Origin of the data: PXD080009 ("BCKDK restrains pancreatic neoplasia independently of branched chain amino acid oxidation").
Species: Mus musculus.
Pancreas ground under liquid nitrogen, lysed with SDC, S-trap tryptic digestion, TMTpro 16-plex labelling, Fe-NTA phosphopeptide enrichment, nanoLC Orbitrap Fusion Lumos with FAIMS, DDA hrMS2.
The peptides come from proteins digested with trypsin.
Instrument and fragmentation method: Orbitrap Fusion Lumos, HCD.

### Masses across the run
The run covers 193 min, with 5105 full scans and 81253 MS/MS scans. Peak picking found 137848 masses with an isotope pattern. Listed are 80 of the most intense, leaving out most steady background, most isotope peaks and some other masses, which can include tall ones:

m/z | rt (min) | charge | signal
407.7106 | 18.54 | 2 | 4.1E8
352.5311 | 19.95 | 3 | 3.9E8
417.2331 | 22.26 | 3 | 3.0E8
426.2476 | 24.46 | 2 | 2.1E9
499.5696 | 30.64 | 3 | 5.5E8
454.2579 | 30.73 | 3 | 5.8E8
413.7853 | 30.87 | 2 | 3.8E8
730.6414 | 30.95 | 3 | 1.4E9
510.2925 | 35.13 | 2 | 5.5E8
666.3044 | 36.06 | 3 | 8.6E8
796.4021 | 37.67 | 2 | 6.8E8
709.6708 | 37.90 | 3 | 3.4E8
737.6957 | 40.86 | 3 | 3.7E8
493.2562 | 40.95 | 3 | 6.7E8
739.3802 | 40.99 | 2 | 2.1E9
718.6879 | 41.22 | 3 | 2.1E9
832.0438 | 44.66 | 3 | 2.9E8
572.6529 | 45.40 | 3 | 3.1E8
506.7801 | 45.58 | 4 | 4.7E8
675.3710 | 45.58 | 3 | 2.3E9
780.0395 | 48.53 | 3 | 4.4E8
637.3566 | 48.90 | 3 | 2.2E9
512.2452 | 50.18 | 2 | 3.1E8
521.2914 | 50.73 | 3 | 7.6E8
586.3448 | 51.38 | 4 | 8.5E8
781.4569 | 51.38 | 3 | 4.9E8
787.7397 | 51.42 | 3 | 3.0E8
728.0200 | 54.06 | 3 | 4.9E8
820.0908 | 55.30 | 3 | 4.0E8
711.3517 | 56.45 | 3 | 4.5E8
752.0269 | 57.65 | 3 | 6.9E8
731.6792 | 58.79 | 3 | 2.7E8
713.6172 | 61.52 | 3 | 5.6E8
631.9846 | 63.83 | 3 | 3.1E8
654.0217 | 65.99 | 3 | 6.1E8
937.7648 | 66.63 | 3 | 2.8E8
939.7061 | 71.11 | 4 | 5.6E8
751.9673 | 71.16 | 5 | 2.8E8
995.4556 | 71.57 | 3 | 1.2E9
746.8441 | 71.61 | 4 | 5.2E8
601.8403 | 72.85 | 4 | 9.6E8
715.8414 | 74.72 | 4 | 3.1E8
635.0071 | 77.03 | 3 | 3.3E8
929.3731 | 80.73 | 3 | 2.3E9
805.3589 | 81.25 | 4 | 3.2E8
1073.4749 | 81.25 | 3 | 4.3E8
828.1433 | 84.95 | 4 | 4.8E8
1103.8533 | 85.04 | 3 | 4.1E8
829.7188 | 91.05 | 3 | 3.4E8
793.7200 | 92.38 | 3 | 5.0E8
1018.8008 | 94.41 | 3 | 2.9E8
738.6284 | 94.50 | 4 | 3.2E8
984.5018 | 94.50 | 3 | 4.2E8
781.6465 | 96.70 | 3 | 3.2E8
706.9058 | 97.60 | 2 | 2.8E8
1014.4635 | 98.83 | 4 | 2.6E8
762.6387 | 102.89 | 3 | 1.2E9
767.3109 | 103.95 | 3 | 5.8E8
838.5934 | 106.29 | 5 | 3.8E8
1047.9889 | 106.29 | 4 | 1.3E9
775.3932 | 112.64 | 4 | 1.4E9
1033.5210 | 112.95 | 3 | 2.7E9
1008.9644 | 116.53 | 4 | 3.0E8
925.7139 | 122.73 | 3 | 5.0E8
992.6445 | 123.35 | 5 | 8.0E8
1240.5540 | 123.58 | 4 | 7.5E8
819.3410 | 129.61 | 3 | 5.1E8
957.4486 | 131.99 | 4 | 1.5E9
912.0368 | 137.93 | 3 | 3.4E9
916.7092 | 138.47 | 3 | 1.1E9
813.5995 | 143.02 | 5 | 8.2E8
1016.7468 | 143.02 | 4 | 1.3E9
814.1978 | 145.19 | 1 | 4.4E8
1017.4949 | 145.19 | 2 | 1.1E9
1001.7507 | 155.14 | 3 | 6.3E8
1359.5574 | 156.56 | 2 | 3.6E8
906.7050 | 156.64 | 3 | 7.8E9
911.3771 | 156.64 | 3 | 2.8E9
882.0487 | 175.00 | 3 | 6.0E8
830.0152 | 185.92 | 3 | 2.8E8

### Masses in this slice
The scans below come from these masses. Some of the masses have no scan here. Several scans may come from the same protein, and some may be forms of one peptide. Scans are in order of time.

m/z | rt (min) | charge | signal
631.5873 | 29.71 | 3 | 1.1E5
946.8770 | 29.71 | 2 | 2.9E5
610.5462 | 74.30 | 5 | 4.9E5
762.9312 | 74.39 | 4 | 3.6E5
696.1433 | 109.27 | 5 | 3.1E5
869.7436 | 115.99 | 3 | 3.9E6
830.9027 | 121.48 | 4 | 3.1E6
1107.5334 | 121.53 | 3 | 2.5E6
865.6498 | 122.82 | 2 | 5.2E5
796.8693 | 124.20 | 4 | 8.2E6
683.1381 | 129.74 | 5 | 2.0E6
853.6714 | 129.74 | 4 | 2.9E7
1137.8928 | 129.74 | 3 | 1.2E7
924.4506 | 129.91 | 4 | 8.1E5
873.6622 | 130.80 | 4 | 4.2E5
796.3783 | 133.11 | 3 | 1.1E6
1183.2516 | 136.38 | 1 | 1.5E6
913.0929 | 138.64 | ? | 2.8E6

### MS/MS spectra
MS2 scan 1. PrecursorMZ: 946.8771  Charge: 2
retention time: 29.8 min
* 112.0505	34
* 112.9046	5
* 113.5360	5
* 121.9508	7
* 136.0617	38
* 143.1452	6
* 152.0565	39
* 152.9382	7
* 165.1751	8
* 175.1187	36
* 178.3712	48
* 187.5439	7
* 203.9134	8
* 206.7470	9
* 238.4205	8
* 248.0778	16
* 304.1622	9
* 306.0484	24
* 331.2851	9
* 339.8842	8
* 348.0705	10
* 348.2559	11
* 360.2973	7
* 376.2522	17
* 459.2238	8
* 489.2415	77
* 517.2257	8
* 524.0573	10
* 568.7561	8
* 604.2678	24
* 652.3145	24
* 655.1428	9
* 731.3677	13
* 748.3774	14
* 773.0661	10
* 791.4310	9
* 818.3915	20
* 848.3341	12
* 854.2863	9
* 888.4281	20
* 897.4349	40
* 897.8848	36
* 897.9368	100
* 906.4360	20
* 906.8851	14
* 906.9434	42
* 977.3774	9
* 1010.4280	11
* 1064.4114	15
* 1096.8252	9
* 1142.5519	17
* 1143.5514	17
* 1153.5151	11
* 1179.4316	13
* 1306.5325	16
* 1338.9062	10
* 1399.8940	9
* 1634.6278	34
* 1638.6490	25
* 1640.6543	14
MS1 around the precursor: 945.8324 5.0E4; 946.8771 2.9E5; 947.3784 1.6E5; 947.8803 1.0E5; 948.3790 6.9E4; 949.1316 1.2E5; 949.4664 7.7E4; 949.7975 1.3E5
Labelled peaks: y1 +R 175.1187, y2 +E 304.1622, y4 +AN 489.2415, y5 +D 604.2678, y7 +ED 848.3341, y8 +E 977.3774, y9 +S 1064.4114, y10 +D 1179.4316, b1 +(tmtpro)-A 376.2522, b5-98 731.3677, b6-98 818.3915, b10-98 1306.5325, a1 348.2559, prec-98^2+ 897.8848
Best candidate: (tmtpro)-AGNS(ph)DSEEDDANER (0.99)
Source protein: WASH complex subunit 2 (Washc2, Q6PGL7)

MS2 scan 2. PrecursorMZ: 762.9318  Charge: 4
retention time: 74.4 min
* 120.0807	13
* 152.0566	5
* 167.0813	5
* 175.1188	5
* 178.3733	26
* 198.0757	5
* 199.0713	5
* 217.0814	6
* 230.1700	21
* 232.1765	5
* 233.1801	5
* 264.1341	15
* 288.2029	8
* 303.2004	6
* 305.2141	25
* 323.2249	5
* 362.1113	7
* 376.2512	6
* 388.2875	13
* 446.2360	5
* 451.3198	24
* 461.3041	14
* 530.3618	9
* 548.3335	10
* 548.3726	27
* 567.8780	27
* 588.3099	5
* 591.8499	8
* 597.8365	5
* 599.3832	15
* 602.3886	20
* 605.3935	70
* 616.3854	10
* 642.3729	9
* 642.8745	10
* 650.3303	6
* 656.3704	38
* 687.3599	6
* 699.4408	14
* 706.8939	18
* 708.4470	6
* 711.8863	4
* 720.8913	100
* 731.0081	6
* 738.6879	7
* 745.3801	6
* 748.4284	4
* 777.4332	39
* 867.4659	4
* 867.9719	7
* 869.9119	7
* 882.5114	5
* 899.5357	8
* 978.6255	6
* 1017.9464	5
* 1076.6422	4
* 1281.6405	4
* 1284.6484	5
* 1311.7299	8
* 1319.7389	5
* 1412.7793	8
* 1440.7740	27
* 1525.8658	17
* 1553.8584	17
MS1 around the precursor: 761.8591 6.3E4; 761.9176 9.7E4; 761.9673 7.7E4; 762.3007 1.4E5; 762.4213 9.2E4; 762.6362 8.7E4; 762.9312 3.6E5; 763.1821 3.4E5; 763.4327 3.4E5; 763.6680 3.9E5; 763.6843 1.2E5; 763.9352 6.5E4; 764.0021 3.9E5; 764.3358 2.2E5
Labelled peaks: y1 +K(tmtpro) 451.3198, y3 +PG 605.3935, y3^2+ 303.2004, y5^2+ +PK(tmtpro) 567.8780, y8^2+ +PPS(ph) 748.4284, b1 +(tmtpro)-A 376.2512, b6 899.5357, b8^2+ +PV 548.3335, b9^2+ +S 591.8499, b10 +E 1311.7299, b10^2+ 656.3704, b11 +E 1440.7740, b11^2+ 720.8913, b12 +L 1553.8584, b12^2+ 777.4332, y6-98^2+ 602.3886, y6-18^2+ 642.3729, y8-98^2+ 699.4408, b6-17 882.5114, b11-18^2+ 711.8863, a11 1412.7793, a12 1525.8658, internal-SE-18 199.0713, internal-SE 217.0814, internal-PPS(ph) 362.1113, internal-PK(tmtpro) 530.3618, whole tag 305.2141, y6-18^2+ iso1 642.8745
Best candidate: (tmtpro)-ARPAQAPVSEELPPS(ph)PK(tmtpro)PGK(tmtpro) (0.98)
Source protein: WASH complex subunit 2 (Washc2, Q6PGL7)

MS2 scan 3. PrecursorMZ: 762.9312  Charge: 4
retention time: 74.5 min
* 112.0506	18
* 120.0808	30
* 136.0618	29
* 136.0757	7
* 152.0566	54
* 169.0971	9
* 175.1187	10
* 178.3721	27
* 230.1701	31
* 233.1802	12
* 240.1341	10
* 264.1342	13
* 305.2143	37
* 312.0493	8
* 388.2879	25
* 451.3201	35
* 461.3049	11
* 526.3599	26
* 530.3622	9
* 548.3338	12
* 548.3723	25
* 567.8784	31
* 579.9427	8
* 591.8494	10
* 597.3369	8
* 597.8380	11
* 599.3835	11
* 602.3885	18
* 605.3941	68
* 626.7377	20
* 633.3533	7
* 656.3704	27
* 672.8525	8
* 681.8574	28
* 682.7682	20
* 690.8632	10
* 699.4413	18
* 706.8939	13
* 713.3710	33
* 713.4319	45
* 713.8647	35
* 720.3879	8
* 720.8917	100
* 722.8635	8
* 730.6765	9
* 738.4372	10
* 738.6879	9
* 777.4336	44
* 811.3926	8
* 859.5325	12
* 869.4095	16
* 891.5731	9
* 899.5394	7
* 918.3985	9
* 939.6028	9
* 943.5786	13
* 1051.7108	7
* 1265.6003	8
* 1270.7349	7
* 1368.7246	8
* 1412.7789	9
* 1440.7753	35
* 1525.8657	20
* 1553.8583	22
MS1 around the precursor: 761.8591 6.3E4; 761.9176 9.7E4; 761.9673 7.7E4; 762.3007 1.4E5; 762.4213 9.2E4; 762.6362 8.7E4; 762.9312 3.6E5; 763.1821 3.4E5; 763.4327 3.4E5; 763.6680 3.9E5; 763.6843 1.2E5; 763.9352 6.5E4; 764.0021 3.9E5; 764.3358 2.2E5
The same precursor as scan 2 and at about the same time. Shared peaks include that scan's b10^2+, b11, b11^2+, b12, b12^2+, y1, y3 and y5^2+.
Labelled peaks: y1 +K(tmtpro) 451.3201, y3 +PG 605.3941, y5^2+ +PK(tmtpro) 567.8784, b6 899.5394, b8^2+ +PV 548.3338, b9^2+ +S 591.8494, b10^2+ +E 656.3704, b11 +E 1440.7753, b11^2+ 720.8917, b12 +L 1553.8583, b12^2+ 777.4336, y6-98^2+ 602.3885, y8-98^2+ 699.4413, a11 1412.7789, a12 1525.8657, prec-98^4+ 738.4372, whole tag 305.2143, prec-98^4+ iso1 738.6879
Best candidate: (tmtpro)-ARPAQAPVSEELPPS(ph)PK(tmtpro)PGK(tmtpro) (0.95)
Source protein: WASH complex subunit 2 (Washc2, Q6PGL7)

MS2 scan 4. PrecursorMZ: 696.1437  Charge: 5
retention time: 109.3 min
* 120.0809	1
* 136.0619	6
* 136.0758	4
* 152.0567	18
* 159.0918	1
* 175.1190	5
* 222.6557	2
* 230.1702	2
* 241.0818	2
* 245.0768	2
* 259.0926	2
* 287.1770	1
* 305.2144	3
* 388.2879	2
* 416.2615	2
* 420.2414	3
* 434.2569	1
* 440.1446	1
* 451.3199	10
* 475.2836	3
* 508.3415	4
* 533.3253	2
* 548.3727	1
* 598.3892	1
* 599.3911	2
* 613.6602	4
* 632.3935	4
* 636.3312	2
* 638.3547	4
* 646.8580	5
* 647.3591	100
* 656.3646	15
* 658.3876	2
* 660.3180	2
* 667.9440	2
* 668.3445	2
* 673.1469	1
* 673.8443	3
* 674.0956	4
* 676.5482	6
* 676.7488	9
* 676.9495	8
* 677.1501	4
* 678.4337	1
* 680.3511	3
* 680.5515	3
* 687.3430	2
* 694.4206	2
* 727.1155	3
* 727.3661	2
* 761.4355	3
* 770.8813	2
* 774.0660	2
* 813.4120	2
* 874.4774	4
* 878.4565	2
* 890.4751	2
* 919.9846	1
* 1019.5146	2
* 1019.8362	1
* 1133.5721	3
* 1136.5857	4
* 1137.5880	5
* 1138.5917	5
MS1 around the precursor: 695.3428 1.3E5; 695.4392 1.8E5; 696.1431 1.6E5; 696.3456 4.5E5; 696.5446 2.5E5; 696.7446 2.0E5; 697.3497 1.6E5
Labelled peaks: y1 +R 175.1190, y3^2+ +IR 222.6557, y4^2+ +E 287.1770, y14^2+ 919.9846, y14^3+ 613.6602, y19^3+ 774.0660, y12-17^2+ 813.4120, y16-17^2+ 1019.5146, b2-98 475.2836, b12-98^2+ 770.8813, prec-98^5+ 676.5482, immonium W 159.0918, whole tag 305.2144, prec-98^5+ iso1 676.7488, prec-98^5+ iso2 676.9495, prec-98^5+ iso3 677.1501
Best candidate: (tmtpro)-TS(ph)PDSERPPASEPVWERPWSVEEIRR (0.35) or (tmtpro)-TSPDSERPPAS(ph)EPVWERPWSVEEIRR (0.15) or anything else (0.50)
Positional isomers that this scan does not fully resolve.
Source protein: WASH complex subunit 2 (Washc2, Q6PGL7), if the peptide is right

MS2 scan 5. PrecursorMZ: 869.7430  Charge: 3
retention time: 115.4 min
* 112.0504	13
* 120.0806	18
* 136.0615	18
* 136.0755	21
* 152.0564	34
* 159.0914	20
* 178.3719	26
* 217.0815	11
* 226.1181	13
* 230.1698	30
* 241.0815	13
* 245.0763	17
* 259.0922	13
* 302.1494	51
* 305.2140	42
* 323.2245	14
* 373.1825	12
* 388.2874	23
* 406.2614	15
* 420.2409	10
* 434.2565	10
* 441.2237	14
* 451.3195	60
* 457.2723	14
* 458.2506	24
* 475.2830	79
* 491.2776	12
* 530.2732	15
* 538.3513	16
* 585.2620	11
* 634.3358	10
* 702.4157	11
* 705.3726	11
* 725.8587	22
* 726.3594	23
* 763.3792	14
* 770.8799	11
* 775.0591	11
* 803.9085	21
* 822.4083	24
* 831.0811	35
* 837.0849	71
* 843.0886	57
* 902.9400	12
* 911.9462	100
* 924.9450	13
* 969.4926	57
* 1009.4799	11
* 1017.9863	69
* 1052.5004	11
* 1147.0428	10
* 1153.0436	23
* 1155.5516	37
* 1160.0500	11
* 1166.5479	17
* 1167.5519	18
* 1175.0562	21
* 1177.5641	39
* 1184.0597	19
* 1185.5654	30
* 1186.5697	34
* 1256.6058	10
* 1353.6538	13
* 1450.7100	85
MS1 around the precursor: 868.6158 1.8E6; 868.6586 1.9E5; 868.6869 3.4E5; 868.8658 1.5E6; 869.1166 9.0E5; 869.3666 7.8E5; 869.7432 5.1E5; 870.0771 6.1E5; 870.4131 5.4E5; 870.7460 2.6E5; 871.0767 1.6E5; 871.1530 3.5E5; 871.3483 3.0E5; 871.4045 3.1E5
Labelled peaks: y2 +PW 302.1494, y3 +R 458.2506, y7 969.4926, y9 +SE 1185.5654, y10 +A 1256.6058, y11 +P 1353.6538, y12 +P 1450.7100, y12^2+ 725.8587, y13^2+ +R 803.9085, y15^2+ +SE 911.9462, y17^2+ +PD 1017.9863, b1 +(tmtpro)-T 406.2614, y3-17 441.2237, y9-18 1167.5519, y15-18^2+ 902.9400, y17-17^2+ 1009.4799, y18-98^2+ 1052.5004, b2-98 475.2830, b7-98^2+ 530.2732, b12-98^2+ 770.8799, prec-98^3+ 837.0849, internal-SE 217.0815, internal-SER 373.1825, internal-PDSER 585.2620, immonium W 159.0914, whole tag 305.2140, y12^2+ iso1 726.3594, y9 iso1 1186.5697
Best candidate: (tmtpro)-TS(ph)PDSERPPASEPVWERPW (0.95)
Source protein: WASH complex subunit 2 (Washc2, Q6PGL7)

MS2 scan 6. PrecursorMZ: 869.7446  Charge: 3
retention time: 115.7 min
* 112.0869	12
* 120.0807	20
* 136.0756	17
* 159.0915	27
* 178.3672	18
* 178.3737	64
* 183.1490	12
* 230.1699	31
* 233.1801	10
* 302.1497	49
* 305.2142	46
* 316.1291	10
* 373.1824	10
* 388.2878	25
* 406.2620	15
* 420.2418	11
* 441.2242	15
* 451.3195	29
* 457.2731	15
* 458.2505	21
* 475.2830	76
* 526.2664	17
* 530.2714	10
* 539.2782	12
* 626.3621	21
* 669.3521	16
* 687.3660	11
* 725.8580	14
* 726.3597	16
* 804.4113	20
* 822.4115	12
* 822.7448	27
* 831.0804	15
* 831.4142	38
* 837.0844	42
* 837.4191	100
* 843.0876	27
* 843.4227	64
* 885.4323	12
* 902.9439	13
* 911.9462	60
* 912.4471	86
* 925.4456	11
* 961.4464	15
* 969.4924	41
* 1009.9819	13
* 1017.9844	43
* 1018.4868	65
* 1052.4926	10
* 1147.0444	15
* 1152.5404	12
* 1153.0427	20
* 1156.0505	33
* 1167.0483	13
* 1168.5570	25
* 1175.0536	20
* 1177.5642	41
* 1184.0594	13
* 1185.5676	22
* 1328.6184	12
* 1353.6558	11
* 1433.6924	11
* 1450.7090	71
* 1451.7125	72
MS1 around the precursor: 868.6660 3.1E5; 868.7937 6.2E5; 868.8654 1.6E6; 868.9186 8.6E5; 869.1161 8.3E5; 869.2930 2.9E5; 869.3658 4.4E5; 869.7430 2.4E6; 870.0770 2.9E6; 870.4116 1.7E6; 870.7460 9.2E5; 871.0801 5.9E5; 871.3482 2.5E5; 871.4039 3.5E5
The same precursor as scan 5 and at about the same time. The peaks in common include that scan's y3, y7, y9, y11, y12, y12^2+, y15^2+ and y17^2+.
Labelled peaks: y2 +PW 302.1497, y3 +R 458.2505, y7 969.4924, y9 +SE 1185.5676, y11 +PA 1353.6558, y12 +P 1450.7090, y12^2+ 725.8580, y15^2+ +SER 911.9462, y17^2+ +PD 1017.9844, b1 +(tmtpro)-T 406.2620, y3-17 441.2242, y12-17 1433.6924, y15-18^2+ 902.9439, y18-98^2+ 1052.4926, b2-98 475.2830, b4-98 687.3660, b7-98^2+ 530.2714, prec-98^3+ 837.0844, internal-SER 373.1824, immonium R-17 112.0869, immonium W 159.0915, whole tag 305.2142, y12^2+ iso1 726.3597, prec-98^3+ iso1 837.4191, y15^2+ iso1 912.4471, y17^2+ iso1 1018.4868, y12 iso1 1451.7125
Best candidate: (tmtpro)-TS(ph)PDSERPPASEPVWERPW (0.99)
Source protein: WASH complex subunit 2 (Washc2, Q6PGL7)

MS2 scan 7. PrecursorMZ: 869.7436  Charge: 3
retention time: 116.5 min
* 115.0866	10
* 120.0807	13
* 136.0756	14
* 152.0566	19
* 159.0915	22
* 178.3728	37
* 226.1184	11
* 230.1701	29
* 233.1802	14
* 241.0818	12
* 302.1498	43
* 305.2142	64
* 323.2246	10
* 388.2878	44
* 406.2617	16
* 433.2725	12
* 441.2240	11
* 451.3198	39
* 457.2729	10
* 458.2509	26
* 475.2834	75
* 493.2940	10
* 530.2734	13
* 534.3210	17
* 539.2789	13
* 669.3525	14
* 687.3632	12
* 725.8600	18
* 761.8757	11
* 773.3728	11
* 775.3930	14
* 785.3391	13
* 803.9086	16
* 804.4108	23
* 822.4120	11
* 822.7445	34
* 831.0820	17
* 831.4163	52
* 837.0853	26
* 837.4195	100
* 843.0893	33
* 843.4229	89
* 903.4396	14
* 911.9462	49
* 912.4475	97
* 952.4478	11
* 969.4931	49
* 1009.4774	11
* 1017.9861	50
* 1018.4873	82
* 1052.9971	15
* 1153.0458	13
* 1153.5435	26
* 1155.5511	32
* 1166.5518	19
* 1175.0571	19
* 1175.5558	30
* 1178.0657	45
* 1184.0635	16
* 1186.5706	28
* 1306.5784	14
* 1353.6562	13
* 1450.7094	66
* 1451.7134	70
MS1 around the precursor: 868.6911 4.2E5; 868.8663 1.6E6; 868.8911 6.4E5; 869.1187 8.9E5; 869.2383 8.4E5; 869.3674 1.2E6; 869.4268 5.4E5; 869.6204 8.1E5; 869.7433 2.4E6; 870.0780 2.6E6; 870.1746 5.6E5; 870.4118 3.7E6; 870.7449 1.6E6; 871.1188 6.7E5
Same precursor as scan 5. The peaks in common include that scan's y3, y7, y11, y12, y12^2+, y13^2+, y15^2+ and y17^2+.
Labelled peaks: y2 +PW 302.1498, y3 +R 458.2509, y5 +WE 773.3728, y7 +PV 969.4931, y11 1353.6562, y12 +P 1450.7094, y12^2+ 725.8600, y13^2+ +R 803.9086, y15^2+ +SE 911.9462, y17^2+ +PD 1017.9861, b1 +(tmtpro)-T 406.2617, b4 +S(ph)PD 785.3391, b17^2+ 1153.5435, y3-17 441.2240, y17-17^2+ 1009.4774, b2-98 475.2834, b4-98 687.3632, b6-98 903.4396, b7-98^2+ 530.2734, prec-98^3+ 837.0853, immonium W 159.0915, whole tag 305.2142, y13^2+ iso1 804.4108, y15^2+ iso1 912.4475, y17^2+ iso1 1018.4873, y12 iso1 1451.7134
Best candidate: (tmtpro)-TS(ph)PDSERPPASEPVWERPW (0.99)
Source protein: WASH complex subunit 2 (Washc2, Q6PGL7)

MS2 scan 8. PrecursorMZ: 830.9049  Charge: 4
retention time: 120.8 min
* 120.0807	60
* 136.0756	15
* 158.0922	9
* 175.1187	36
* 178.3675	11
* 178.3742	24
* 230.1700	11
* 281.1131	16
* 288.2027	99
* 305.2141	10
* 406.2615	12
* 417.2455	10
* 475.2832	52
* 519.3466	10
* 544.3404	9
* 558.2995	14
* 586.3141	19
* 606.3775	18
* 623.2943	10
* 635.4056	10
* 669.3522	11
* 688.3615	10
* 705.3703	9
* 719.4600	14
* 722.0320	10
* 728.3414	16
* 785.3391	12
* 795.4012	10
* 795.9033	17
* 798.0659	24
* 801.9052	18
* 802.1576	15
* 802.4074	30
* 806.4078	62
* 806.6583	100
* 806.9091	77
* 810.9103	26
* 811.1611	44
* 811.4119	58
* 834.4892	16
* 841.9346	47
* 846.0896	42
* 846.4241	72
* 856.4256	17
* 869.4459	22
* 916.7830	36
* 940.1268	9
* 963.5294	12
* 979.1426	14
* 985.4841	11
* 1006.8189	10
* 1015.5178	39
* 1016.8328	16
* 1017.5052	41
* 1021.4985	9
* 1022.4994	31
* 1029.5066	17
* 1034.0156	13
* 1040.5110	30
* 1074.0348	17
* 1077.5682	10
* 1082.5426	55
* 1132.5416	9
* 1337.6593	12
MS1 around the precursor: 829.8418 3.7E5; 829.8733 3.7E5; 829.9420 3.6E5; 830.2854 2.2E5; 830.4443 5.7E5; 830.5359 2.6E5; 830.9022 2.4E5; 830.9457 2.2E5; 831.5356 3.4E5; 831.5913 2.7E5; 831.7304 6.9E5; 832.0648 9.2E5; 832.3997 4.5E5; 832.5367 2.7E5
Relative to scan 6, the neutral mass is about 713.38 Da heavier. The peaks in common include that scan's b1. Moved by the same mass, divided by the ion's charge: that scan's y2 to 1015.5178 (y8 here), y12^2+ to 1082.5426 (y18^2+ here).
Labelled peaks: y1 +R 175.1187, y2 +I 288.2027, y3 +E 417.2455, y8 1015.5178, y9^2+ +R 586.3141, y13^2+ 841.9346, y16^2+ +ASE 985.4841, y17^2+ +P 1034.0156, y18^2+ +P 1082.5426, y18^3+ 722.0320, y21^3+ +SER 846.0896, y23^3+ +PD 916.7830, b1 +(tmtpro)-T 406.2615, b4 +S(ph)PD 785.3391, y1-17 158.0922, y18-17^2+ 1074.0348, b2-98 475.2832, prec-98^4+ 806.4078, whole tag 305.2141, prec-98^4+ iso1 806.6583, prec-98^4+ iso2 806.9091, y21^3+ iso1 846.4241
Best candidate: (tmtpro)-TS(ph)PDSERPPASEPVWERPWSVEEIR (0.95)
Source protein: WASH complex subunit 2 (Washc2, Q6PGL7)

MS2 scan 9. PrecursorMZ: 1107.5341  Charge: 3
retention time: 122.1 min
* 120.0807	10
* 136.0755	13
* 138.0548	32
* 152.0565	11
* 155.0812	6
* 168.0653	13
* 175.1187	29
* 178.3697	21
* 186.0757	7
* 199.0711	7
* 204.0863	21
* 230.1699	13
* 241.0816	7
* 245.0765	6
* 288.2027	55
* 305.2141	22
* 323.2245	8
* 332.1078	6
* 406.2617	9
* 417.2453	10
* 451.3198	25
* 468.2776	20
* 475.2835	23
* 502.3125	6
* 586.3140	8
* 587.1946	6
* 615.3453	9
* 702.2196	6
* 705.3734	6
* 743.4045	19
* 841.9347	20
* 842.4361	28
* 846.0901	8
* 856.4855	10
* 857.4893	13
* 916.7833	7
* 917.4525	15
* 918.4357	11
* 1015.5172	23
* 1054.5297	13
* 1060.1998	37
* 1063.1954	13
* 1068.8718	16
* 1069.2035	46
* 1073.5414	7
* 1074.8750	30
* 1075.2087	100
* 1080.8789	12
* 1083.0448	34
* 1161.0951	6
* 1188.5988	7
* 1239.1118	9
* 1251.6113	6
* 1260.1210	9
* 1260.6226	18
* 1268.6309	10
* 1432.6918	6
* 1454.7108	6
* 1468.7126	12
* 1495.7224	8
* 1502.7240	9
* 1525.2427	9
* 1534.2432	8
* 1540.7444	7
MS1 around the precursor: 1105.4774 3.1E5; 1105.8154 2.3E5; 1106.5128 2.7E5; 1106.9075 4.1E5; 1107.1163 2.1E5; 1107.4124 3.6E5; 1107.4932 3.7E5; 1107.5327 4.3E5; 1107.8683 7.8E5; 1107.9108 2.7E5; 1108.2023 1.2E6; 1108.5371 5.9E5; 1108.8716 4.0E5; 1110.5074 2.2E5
The same neutral mass as scan 8, at another charge. The peaks in common include scan 8's b1, y1, y2, y3, y8, y9^2+, y13^2+ and y23^3+.
Labelled peaks: y1 +R 175.1187, y2 +I 288.2027, y3 +E 417.2453, y8 1015.5172, y9^2+ +R 586.3140, y13^2+ 841.9347, y21^2+ 1268.6309, y23^3+ +PD 916.7833, b1 +(tmtpro)-T 406.2617, y18-18^2+ 1073.5414, y21-17^2+ 1260.1210, b2-98 475.2835, b12-98 1540.7444, prec-98^3+ 1074.8750, internal-DSE 332.1078, whole tag 305.2141, y13^2+ iso1 842.4361, prec-98^3+ iso1 1075.2087, y21-17^2+ iso1 1260.6226
Best candidate: (tmtpro)-TS(ph)PDSERPPASEPVWERPWSVEEIR (0.50) or (tmtpro)-TSPDS(ph)ERPPASEPVWERPWSVEEIR (0.25) or (tmtpro)-TSPDSERPPAS(ph)EPVWERPWSVEEIR (0.10)
Positional isomers that this scan does not fully resolve.
Source protein: WASH complex subunit 2 (Washc2, Q6PGL7)

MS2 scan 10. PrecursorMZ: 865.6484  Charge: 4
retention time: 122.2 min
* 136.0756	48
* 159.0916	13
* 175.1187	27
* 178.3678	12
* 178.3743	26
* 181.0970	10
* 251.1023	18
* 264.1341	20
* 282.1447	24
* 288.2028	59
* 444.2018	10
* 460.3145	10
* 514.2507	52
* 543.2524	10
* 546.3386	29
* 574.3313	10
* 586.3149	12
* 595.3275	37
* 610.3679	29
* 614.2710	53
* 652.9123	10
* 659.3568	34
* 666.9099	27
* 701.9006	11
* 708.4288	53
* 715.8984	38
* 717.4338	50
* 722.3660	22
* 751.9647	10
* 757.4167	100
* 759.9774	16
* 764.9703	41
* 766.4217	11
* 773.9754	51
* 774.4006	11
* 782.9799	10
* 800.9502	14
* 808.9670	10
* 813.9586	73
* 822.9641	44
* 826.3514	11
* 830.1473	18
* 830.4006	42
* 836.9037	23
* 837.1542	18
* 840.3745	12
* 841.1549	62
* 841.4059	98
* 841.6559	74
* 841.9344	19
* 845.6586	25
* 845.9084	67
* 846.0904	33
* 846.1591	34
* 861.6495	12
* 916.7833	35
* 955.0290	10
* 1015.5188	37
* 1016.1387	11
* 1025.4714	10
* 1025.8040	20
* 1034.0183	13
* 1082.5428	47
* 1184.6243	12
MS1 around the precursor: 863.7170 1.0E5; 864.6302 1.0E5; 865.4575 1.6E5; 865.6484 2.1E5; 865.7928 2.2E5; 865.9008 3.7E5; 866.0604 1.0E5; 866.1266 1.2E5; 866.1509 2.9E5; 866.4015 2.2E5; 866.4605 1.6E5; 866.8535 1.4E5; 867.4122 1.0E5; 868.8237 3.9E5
Against scan 8, the neutral mass is about 138.97 Da heavier. The peaks in common include that scan's y2, y8, y9^2+, y13^2+, y17^2+, y18^2+, y21^3+ and y23^3+.
Labelled peaks: y1 +R 175.1187, y2 +I 288.2028, y8 1015.5188, y9^2+ +R 586.3149, y13^2+ 841.9344, y17^2+ 1034.0183, y18^2+ +P 1082.5428, y21^3+ +SER 846.0904, y23^3+ +PD 916.7833, b3 +(ac)-MNR 444.2018, b5-98 614.2710, b7-98 826.3514, b15-98^2+ 840.3745, prec-98^4+ 841.1549, immonium W 159.0916, prec-98^4+ iso1 841.4059, prec-98^4+ iso2 841.6559
Best candidate: (ac)-MNRTS(ph)PDSERPPASEPVWERPWSVEEIR (0.75) or (ac)-MNRT(ph)SPDSERPPASEPVWERPWSVEEIR (0.10)
Positional isomers that this scan does not fully resolve.
Source protein: WASH complex subunit 2 (Washc2, Q6PGL7)

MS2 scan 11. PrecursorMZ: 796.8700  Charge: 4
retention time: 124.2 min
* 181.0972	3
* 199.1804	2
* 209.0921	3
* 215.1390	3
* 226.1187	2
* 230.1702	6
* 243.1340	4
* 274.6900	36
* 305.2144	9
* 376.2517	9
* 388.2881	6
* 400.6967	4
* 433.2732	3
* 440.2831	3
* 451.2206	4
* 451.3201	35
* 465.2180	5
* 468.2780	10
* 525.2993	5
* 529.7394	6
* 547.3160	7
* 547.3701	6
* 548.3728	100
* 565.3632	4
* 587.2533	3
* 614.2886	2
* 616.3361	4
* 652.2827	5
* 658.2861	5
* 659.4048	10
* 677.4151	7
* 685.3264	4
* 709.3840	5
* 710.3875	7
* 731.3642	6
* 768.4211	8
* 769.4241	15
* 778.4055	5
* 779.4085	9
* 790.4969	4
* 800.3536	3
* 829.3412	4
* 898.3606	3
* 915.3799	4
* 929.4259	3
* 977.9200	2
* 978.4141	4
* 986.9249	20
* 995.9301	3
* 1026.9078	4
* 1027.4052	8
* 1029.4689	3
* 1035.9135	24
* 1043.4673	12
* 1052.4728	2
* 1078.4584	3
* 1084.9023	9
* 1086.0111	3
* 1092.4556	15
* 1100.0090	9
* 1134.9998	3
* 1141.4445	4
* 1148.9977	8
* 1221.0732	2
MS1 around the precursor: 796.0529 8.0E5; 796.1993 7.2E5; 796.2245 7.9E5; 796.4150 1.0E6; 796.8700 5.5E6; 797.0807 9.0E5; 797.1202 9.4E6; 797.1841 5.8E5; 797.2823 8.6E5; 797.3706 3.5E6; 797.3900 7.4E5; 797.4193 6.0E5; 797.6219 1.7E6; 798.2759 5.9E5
Labelled peaks: y1 +K(tmtpro) 451.3201, y2 +P 548.3728, y2^2+ 274.6900, y3 +E 677.4151, y4 +L 790.4969, b1 +(tmtpro)-A 376.2517, b2 +G 433.2732, b3 +N 547.3160, b5 +S(ph)D 829.3412, b16^2+ 1084.9023, b17^2+ +L 1141.4445, y3-18 659.4048, b4-98 616.3361, b5-98 731.3642, b6-98 898.3606, b16-98^2+ 1035.9135, b17-98^2+ 1092.4556, b18-98^2+ 1148.9977, internal-LE-28 215.1390, internal-LE 243.1340, whole tag 305.2144
Best candidate: (tmtpro)-AGNS(ph)DS(ph)EEDDANERVDLILEPK(tmtpro) (0.99)
Source protein: WASH complex subunit 2 (Washc2, Q6PGL7)

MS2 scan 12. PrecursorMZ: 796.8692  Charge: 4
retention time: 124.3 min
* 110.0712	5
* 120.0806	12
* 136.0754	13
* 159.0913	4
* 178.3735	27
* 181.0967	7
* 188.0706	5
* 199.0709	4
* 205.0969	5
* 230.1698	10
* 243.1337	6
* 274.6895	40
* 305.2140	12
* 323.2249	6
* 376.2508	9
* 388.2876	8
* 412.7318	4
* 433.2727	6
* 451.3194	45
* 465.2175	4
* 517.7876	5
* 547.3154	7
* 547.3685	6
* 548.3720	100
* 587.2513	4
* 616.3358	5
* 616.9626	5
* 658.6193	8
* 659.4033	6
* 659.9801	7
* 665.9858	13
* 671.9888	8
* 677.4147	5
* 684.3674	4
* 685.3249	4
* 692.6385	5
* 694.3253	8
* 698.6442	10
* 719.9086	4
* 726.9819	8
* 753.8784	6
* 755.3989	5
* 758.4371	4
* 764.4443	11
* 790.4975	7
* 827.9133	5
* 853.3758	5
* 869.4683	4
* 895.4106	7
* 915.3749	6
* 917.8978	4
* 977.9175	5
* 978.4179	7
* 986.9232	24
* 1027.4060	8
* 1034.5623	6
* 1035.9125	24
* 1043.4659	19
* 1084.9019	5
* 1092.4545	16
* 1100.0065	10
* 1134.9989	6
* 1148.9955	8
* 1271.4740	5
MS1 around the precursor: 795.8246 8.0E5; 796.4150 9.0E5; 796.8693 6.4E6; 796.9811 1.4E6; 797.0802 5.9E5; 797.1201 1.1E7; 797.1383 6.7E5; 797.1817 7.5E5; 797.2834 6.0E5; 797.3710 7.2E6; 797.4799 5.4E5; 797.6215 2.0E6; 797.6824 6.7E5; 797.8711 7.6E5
The same precursor as scan 11 and at about the same time. Shared peaks include scan 11's b2, b3, b16^2+, y1, y2, y2^2+, y3 and y4.
Labelled peaks: y1 +K(tmtpro) 451.3194, y2 +P 548.3720, y2^2+ 274.6895, y3 +E 677.4147, y4 +L 790.4975, b1 +(tmtpro)-A 376.2508, b2 +G 433.2727, b3 +N 547.3154, b16^2+ 1084.9019, y3-18 659.4033, b4-98 616.3358, b9-98 1271.4740, b16-98^2+ 1035.9125, b17-98^2+ 1092.4545, b18-98^2+ 1148.9955, internal-LE 243.1337, whole tag 305.2140
Best candidate: (tmtpro)-AGNS(ph)DS(ph)EEDDANERVDLILEPK(tmtpro) (0.99)
Source protein: WASH complex subunit 2 (Washc2, Q6PGL7)

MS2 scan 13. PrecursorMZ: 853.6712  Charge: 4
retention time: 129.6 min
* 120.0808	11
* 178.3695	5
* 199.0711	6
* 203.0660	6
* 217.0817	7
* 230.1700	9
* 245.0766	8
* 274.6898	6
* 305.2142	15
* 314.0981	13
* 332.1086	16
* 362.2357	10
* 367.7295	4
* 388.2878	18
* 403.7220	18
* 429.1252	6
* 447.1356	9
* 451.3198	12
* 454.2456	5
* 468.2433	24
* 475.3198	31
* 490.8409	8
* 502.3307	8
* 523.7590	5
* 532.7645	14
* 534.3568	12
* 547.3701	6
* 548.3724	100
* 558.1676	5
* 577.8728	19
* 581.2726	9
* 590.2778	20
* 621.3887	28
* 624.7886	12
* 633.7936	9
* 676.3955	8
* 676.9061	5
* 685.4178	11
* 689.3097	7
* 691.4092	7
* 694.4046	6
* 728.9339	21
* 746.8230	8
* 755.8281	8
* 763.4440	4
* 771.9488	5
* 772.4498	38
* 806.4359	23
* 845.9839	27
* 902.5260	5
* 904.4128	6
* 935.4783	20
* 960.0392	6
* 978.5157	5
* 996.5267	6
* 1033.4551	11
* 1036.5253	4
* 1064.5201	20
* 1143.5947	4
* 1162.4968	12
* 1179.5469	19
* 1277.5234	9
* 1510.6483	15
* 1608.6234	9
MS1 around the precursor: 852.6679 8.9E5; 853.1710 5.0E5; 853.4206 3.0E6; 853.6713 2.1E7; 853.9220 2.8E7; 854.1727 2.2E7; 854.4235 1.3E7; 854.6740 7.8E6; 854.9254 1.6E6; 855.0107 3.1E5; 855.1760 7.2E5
Labelled peaks: y1 +K(tmtpro) 451.3198, y2 +P 548.3724, y2^2+ 274.6898, y3^2+ +K(tmtpro) 490.8409, y4^2+ +S 534.3568, y5^2+ +S 577.8728, y6^2+ +S 621.3887, y7^2+ +Q 685.4178, y8^2+ +S 728.9339, y9^2+ +S 772.4498, y10^2+ +F 845.9839, y11^2+ +L 902.5260, y12^2+ +D 960.0392, b1 +(tmtpro)-G 362.2357, b2 +L 475.3198, b5 +FS(ph)D 904.4128, b6 +E 1033.4551, b7 +E 1162.4968, b8 +D 1277.5234, b11 +SED 1608.6234, y7-17^2+ 676.9061, y9-18^2+ 763.4440, b4-98 691.4092, b5-98 806.4359, b6-98 935.4783, b7-98 1064.5201, b8-98 1179.5469, b11-98 1510.6483, internal-SE-18 199.0711, internal-DS 203.0660, internal-SE 217.0817, internal-DE 245.0766, internal-EDS-18 314.0981, internal-EDS 332.1086, internal-DSED 447.1356, internal-SSSK(tmtpro) 694.4046, immonium F 120.0808, whole tag 305.2142
Best candidate: (tmtpro)-GLFS(ph)DEEDSEDLFSSQSSSK(tmtpro)PK(tmtpro) (0.99)
Source protein: WASH complex subunit 2 (Washc2, Q6PGL7)

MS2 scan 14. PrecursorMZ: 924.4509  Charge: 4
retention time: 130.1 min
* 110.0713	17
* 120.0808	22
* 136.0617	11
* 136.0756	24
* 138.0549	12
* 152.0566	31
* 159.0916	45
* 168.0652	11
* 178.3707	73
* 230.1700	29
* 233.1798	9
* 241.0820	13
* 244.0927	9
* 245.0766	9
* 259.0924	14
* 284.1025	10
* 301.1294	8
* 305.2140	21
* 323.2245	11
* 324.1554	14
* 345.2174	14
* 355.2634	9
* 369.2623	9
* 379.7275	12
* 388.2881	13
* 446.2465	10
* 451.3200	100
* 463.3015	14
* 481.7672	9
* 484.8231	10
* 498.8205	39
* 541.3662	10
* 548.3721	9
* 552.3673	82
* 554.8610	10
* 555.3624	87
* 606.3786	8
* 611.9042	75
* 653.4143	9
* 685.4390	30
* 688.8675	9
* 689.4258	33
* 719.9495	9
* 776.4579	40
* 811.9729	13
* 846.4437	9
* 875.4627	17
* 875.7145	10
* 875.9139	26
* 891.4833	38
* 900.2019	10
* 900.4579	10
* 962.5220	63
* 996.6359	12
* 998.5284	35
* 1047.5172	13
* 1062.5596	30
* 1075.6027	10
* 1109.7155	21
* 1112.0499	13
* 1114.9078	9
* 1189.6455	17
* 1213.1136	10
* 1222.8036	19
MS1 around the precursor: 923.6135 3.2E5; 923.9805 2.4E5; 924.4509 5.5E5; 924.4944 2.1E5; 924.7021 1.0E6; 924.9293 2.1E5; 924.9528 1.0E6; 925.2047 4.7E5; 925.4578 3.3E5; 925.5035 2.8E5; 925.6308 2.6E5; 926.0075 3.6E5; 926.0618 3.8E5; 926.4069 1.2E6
Labelled peaks: y1 +K(tmtpro) 451.3200, y2 +T 552.3673, y3 +H 689.4258, y3^2+ 345.2174, y4 +S 776.4579, y5 +D 891.4833, y5^2+ 446.2465, y6 +A 962.5220, y6^2+ 481.7672, y7 +I 1075.6027, y8 +N 1189.6455, b1^2+ +(tmtpro)-K(tmtpro) 369.2623, b3^2+ +TS 463.3015, b4 +A 996.6359, b4^2+ 498.8205, b5 +L 1109.7155, b5^2+ 555.3624, b6 +L 1222.8036, b6^2+ 611.9042, b7^2+ +F 685.4390, y4-18^2+ 379.7275, b8-98^2+ 719.9495, b13-98^2+ 1047.5172, internal-EE-18 241.0820, internal-DQ 244.0927, internal-DE 245.0766, internal-EE 259.0924, internal-WN 301.1294, immonium H 110.0713, immonium F 120.0808, immonium W 159.0916, whole tag 305.2140
Best candidate: (tmtpro)-K(tmtpro)TSALLFS(ph)S(ph)DEEDQWNIADSHTK(tmtpro) (0.99)
Source protein: WASH complex subunit 2 (Washc2, Q6PGL7)

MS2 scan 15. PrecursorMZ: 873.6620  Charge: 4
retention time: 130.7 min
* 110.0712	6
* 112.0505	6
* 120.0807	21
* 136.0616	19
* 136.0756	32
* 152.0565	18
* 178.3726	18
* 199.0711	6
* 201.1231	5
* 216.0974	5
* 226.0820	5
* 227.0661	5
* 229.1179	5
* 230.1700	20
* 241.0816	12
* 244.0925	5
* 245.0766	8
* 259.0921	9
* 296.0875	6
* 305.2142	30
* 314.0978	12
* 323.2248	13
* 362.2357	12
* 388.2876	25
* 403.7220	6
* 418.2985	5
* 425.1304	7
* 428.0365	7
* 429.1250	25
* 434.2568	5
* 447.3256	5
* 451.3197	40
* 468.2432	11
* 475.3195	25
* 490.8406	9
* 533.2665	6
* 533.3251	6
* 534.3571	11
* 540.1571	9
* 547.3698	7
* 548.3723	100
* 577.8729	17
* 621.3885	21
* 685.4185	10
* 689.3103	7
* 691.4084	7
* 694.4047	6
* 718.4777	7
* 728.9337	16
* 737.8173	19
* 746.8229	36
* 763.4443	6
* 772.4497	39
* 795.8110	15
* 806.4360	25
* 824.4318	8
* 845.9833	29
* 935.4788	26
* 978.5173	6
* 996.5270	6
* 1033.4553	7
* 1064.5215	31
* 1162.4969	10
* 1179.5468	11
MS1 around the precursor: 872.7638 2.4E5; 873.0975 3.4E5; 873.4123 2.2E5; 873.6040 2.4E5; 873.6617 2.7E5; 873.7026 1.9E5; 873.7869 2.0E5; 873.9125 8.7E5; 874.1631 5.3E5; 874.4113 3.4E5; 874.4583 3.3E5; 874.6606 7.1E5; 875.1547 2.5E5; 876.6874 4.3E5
Against scan 13, this peptide measures about 79.96 Da heavier. The peaks in common include that scan's y3^2+, y4^2+, y5^2+, y6^2+, y7^2+, y8^2+, y9^2+ and y10^2+.
Labelled peaks: y1 +K(tmtpro) 451.3197, y2 +P 548.3723, y3^2+ +K(tmtpro) 490.8406, y4^2+ +S 534.3571, y5^2+ +S 577.8729, y6^2+ +S 621.3885, y7^2+ +Q 685.4185, y8^2+ +S 728.9337, y9^2+ +S 772.4497, y10^2+ +F 845.9833, b1 +(tmtpro)-G 362.2357, b2 +L 475.3195, b6 1033.4553, b7 +E 1162.4969, y9-18^2+ 763.4443, b4-98 691.4084, b5-98 806.4360, b6-98 935.4788, b7-98 1064.5215, b8-98 1179.5468, a2 447.3256, internal-DL-28 201.1231, internal-SQ 216.0974, internal-DE-18 227.0661, internal-DL 229.1179, internal-EE-18 241.0816, internal-DE 245.0766, internal-EE 259.0921, internal-SSSK(tmtpro) 694.4047, immonium F 120.0807, whole tag 305.2142
Best candidate: (tmtpro)-GLFS(ph)DEEDS(ph)EDLFSSQSSSK(tmtpro)PK(tmtpro) (0.98)
Source protein: WASH complex subunit 2 (Washc2, Q6PGL7)

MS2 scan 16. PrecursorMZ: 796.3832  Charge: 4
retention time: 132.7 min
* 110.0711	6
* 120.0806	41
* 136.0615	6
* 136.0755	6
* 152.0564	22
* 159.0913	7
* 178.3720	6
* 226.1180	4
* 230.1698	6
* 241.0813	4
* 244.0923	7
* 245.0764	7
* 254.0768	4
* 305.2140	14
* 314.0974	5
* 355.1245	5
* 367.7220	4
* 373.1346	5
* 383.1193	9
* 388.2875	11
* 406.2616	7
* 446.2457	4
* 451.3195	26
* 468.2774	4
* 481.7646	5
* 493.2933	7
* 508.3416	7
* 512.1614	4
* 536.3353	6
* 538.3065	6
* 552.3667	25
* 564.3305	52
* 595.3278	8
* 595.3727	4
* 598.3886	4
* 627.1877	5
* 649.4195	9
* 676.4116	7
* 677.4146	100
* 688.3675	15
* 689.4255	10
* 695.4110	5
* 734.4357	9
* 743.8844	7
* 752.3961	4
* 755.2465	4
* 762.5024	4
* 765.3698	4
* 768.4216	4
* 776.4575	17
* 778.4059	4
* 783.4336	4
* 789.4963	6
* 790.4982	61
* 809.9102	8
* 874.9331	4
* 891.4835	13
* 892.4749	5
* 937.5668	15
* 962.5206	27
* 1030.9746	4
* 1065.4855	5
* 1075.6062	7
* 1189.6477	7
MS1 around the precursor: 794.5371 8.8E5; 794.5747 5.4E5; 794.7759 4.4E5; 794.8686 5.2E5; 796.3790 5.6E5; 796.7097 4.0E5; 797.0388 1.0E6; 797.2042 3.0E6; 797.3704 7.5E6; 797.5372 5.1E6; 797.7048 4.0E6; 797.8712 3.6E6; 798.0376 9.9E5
Compared with scan 14, this peptide measures about 512.27 Da lighter. Shared peaks include scan 14's y3, y4, y5, y5^2+, y6, y6^2+, y7 and y8.
Labelled peaks: y1 +K(tmtpro) 451.3195, y2 +T 552.3667, y3 +H 689.4255, y4 +S 776.4575, y5 +D 891.4835, y5^2+ 446.2457, y6 +A 962.5206, y6^2+ 481.7646, y7 +I 1075.6062, y7^2+ 538.3065, y8 +N 1189.6477, y8^2+ 595.3278, y9^2+ +W 688.3675, y10^2+ +Q 752.3961, y11^2+ +D 809.9102, b1 +(tmtpro)-T 406.2616, b2 +S 493.2933, b3 +A 564.3305, b4 +L 677.4146, b5 +L 790.4982, b6 +F 937.5668, y10-17^2+ 743.8844, y15-98^2+ 1030.9746, a3 536.3353, a4 649.4195, a5 762.5024, internal-DQ 244.0923, internal-DE 245.0764, internal-EDQ-18 355.1245, internal-EDQ 373.1346, immonium H 110.0711, immonium F 120.0806, immonium W 159.0913, whole tag 305.2140
Best candidate: (tmtpro)-TSALLFSS(ph)DEEDQWNIADSHTK(tmtpro) (0.85) or (tmtpro)-TSALLFS(ph)SDEEDQWNIADSHTK(tmtpro) (0.15)
Positional isomers that this scan does not fully resolve.
Source protein: WASH complex subunit 2 (Washc2, Q6PGL7)

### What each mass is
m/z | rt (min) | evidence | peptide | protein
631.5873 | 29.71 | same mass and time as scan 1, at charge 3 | (tmtpro)-AGNS(ph)DSEEDDANER | Washc2
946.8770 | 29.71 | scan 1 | (tmtpro)-AGNS(ph)DSEEDDANER | Washc2
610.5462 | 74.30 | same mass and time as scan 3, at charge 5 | (tmtpro)-ARPAQAPVSEELPPS(ph)PK(tmtpro)PGK(tmtpro) | Washc2
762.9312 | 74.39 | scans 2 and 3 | (tmtpro)-ARPAQAPVSEELPPS(ph)PK(tmtpro)PGK(tmtpro) | Washc2
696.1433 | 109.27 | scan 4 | (tmtpro)-TS(ph)PDSERPPASEPVWERPWSVEEIRR (only a guess) | Washc2, if the peptide is right
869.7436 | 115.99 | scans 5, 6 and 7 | (tmtpro)-TS(ph)PDSERPPASEPVWERPW | Washc2
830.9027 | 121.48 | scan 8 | (tmtpro)-TS(ph)PDSERPPASEPVWERPWSVEEIR | Washc2
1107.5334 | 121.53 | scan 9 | (tmtpro)-TS(ph)PDSERPPASEPVWERPWSVEEIR (site uncertain) | Washc2
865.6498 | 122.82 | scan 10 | (ac)-MNRTS(ph)PDSERPPASEPVWERPWSVEEIR (site uncertain) | Washc2
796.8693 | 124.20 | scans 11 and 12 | (tmtpro)-AGNS(ph)DS(ph)EEDDANERVDLILEPK(tmtpro) | Washc2
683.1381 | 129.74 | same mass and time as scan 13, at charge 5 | (tmtpro)-GLFS(ph)DEEDSEDLFSSQSSSK(tmtpro)PK(tmtpro) | Washc2
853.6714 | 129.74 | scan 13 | (tmtpro)-GLFS(ph)DEEDSEDLFSSQSSSK(tmtpro)PK(tmtpro) | Washc2
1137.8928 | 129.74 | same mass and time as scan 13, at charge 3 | (tmtpro)-GLFS(ph)DEEDSEDLFSSQSSSK(tmtpro)PK(tmtpro) | Washc2
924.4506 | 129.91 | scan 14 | (tmtpro)-K(tmtpro)TSALLFS(ph)S(ph)DEEDQWNIADSHTK(tmtpro) | Washc2
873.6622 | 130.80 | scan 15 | (tmtpro)-GLFS(ph)DEEDS(ph)EDLFSSQSSSK(tmtpro)PK(tmtpro) | Washc2
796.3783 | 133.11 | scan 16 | (tmtpro)-TSALLFSS(ph)DEEDQWNIADSHTK(tmtpro) (site uncertain) | Washc2
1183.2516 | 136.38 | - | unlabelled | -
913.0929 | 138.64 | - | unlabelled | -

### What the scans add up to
- Scans 1, 2, 3, 5, 6, 7, 8, 9, 10, 11, 12, 13, 14, 15 and 16: 9 peptides of WASH complex subunit 2 (Washc2, Q6PGL7). These scans cover residues 1-28, 154-175, 374-393, 530-551 and 606-628 of its 1334 residues. Scan 4 may belong here too.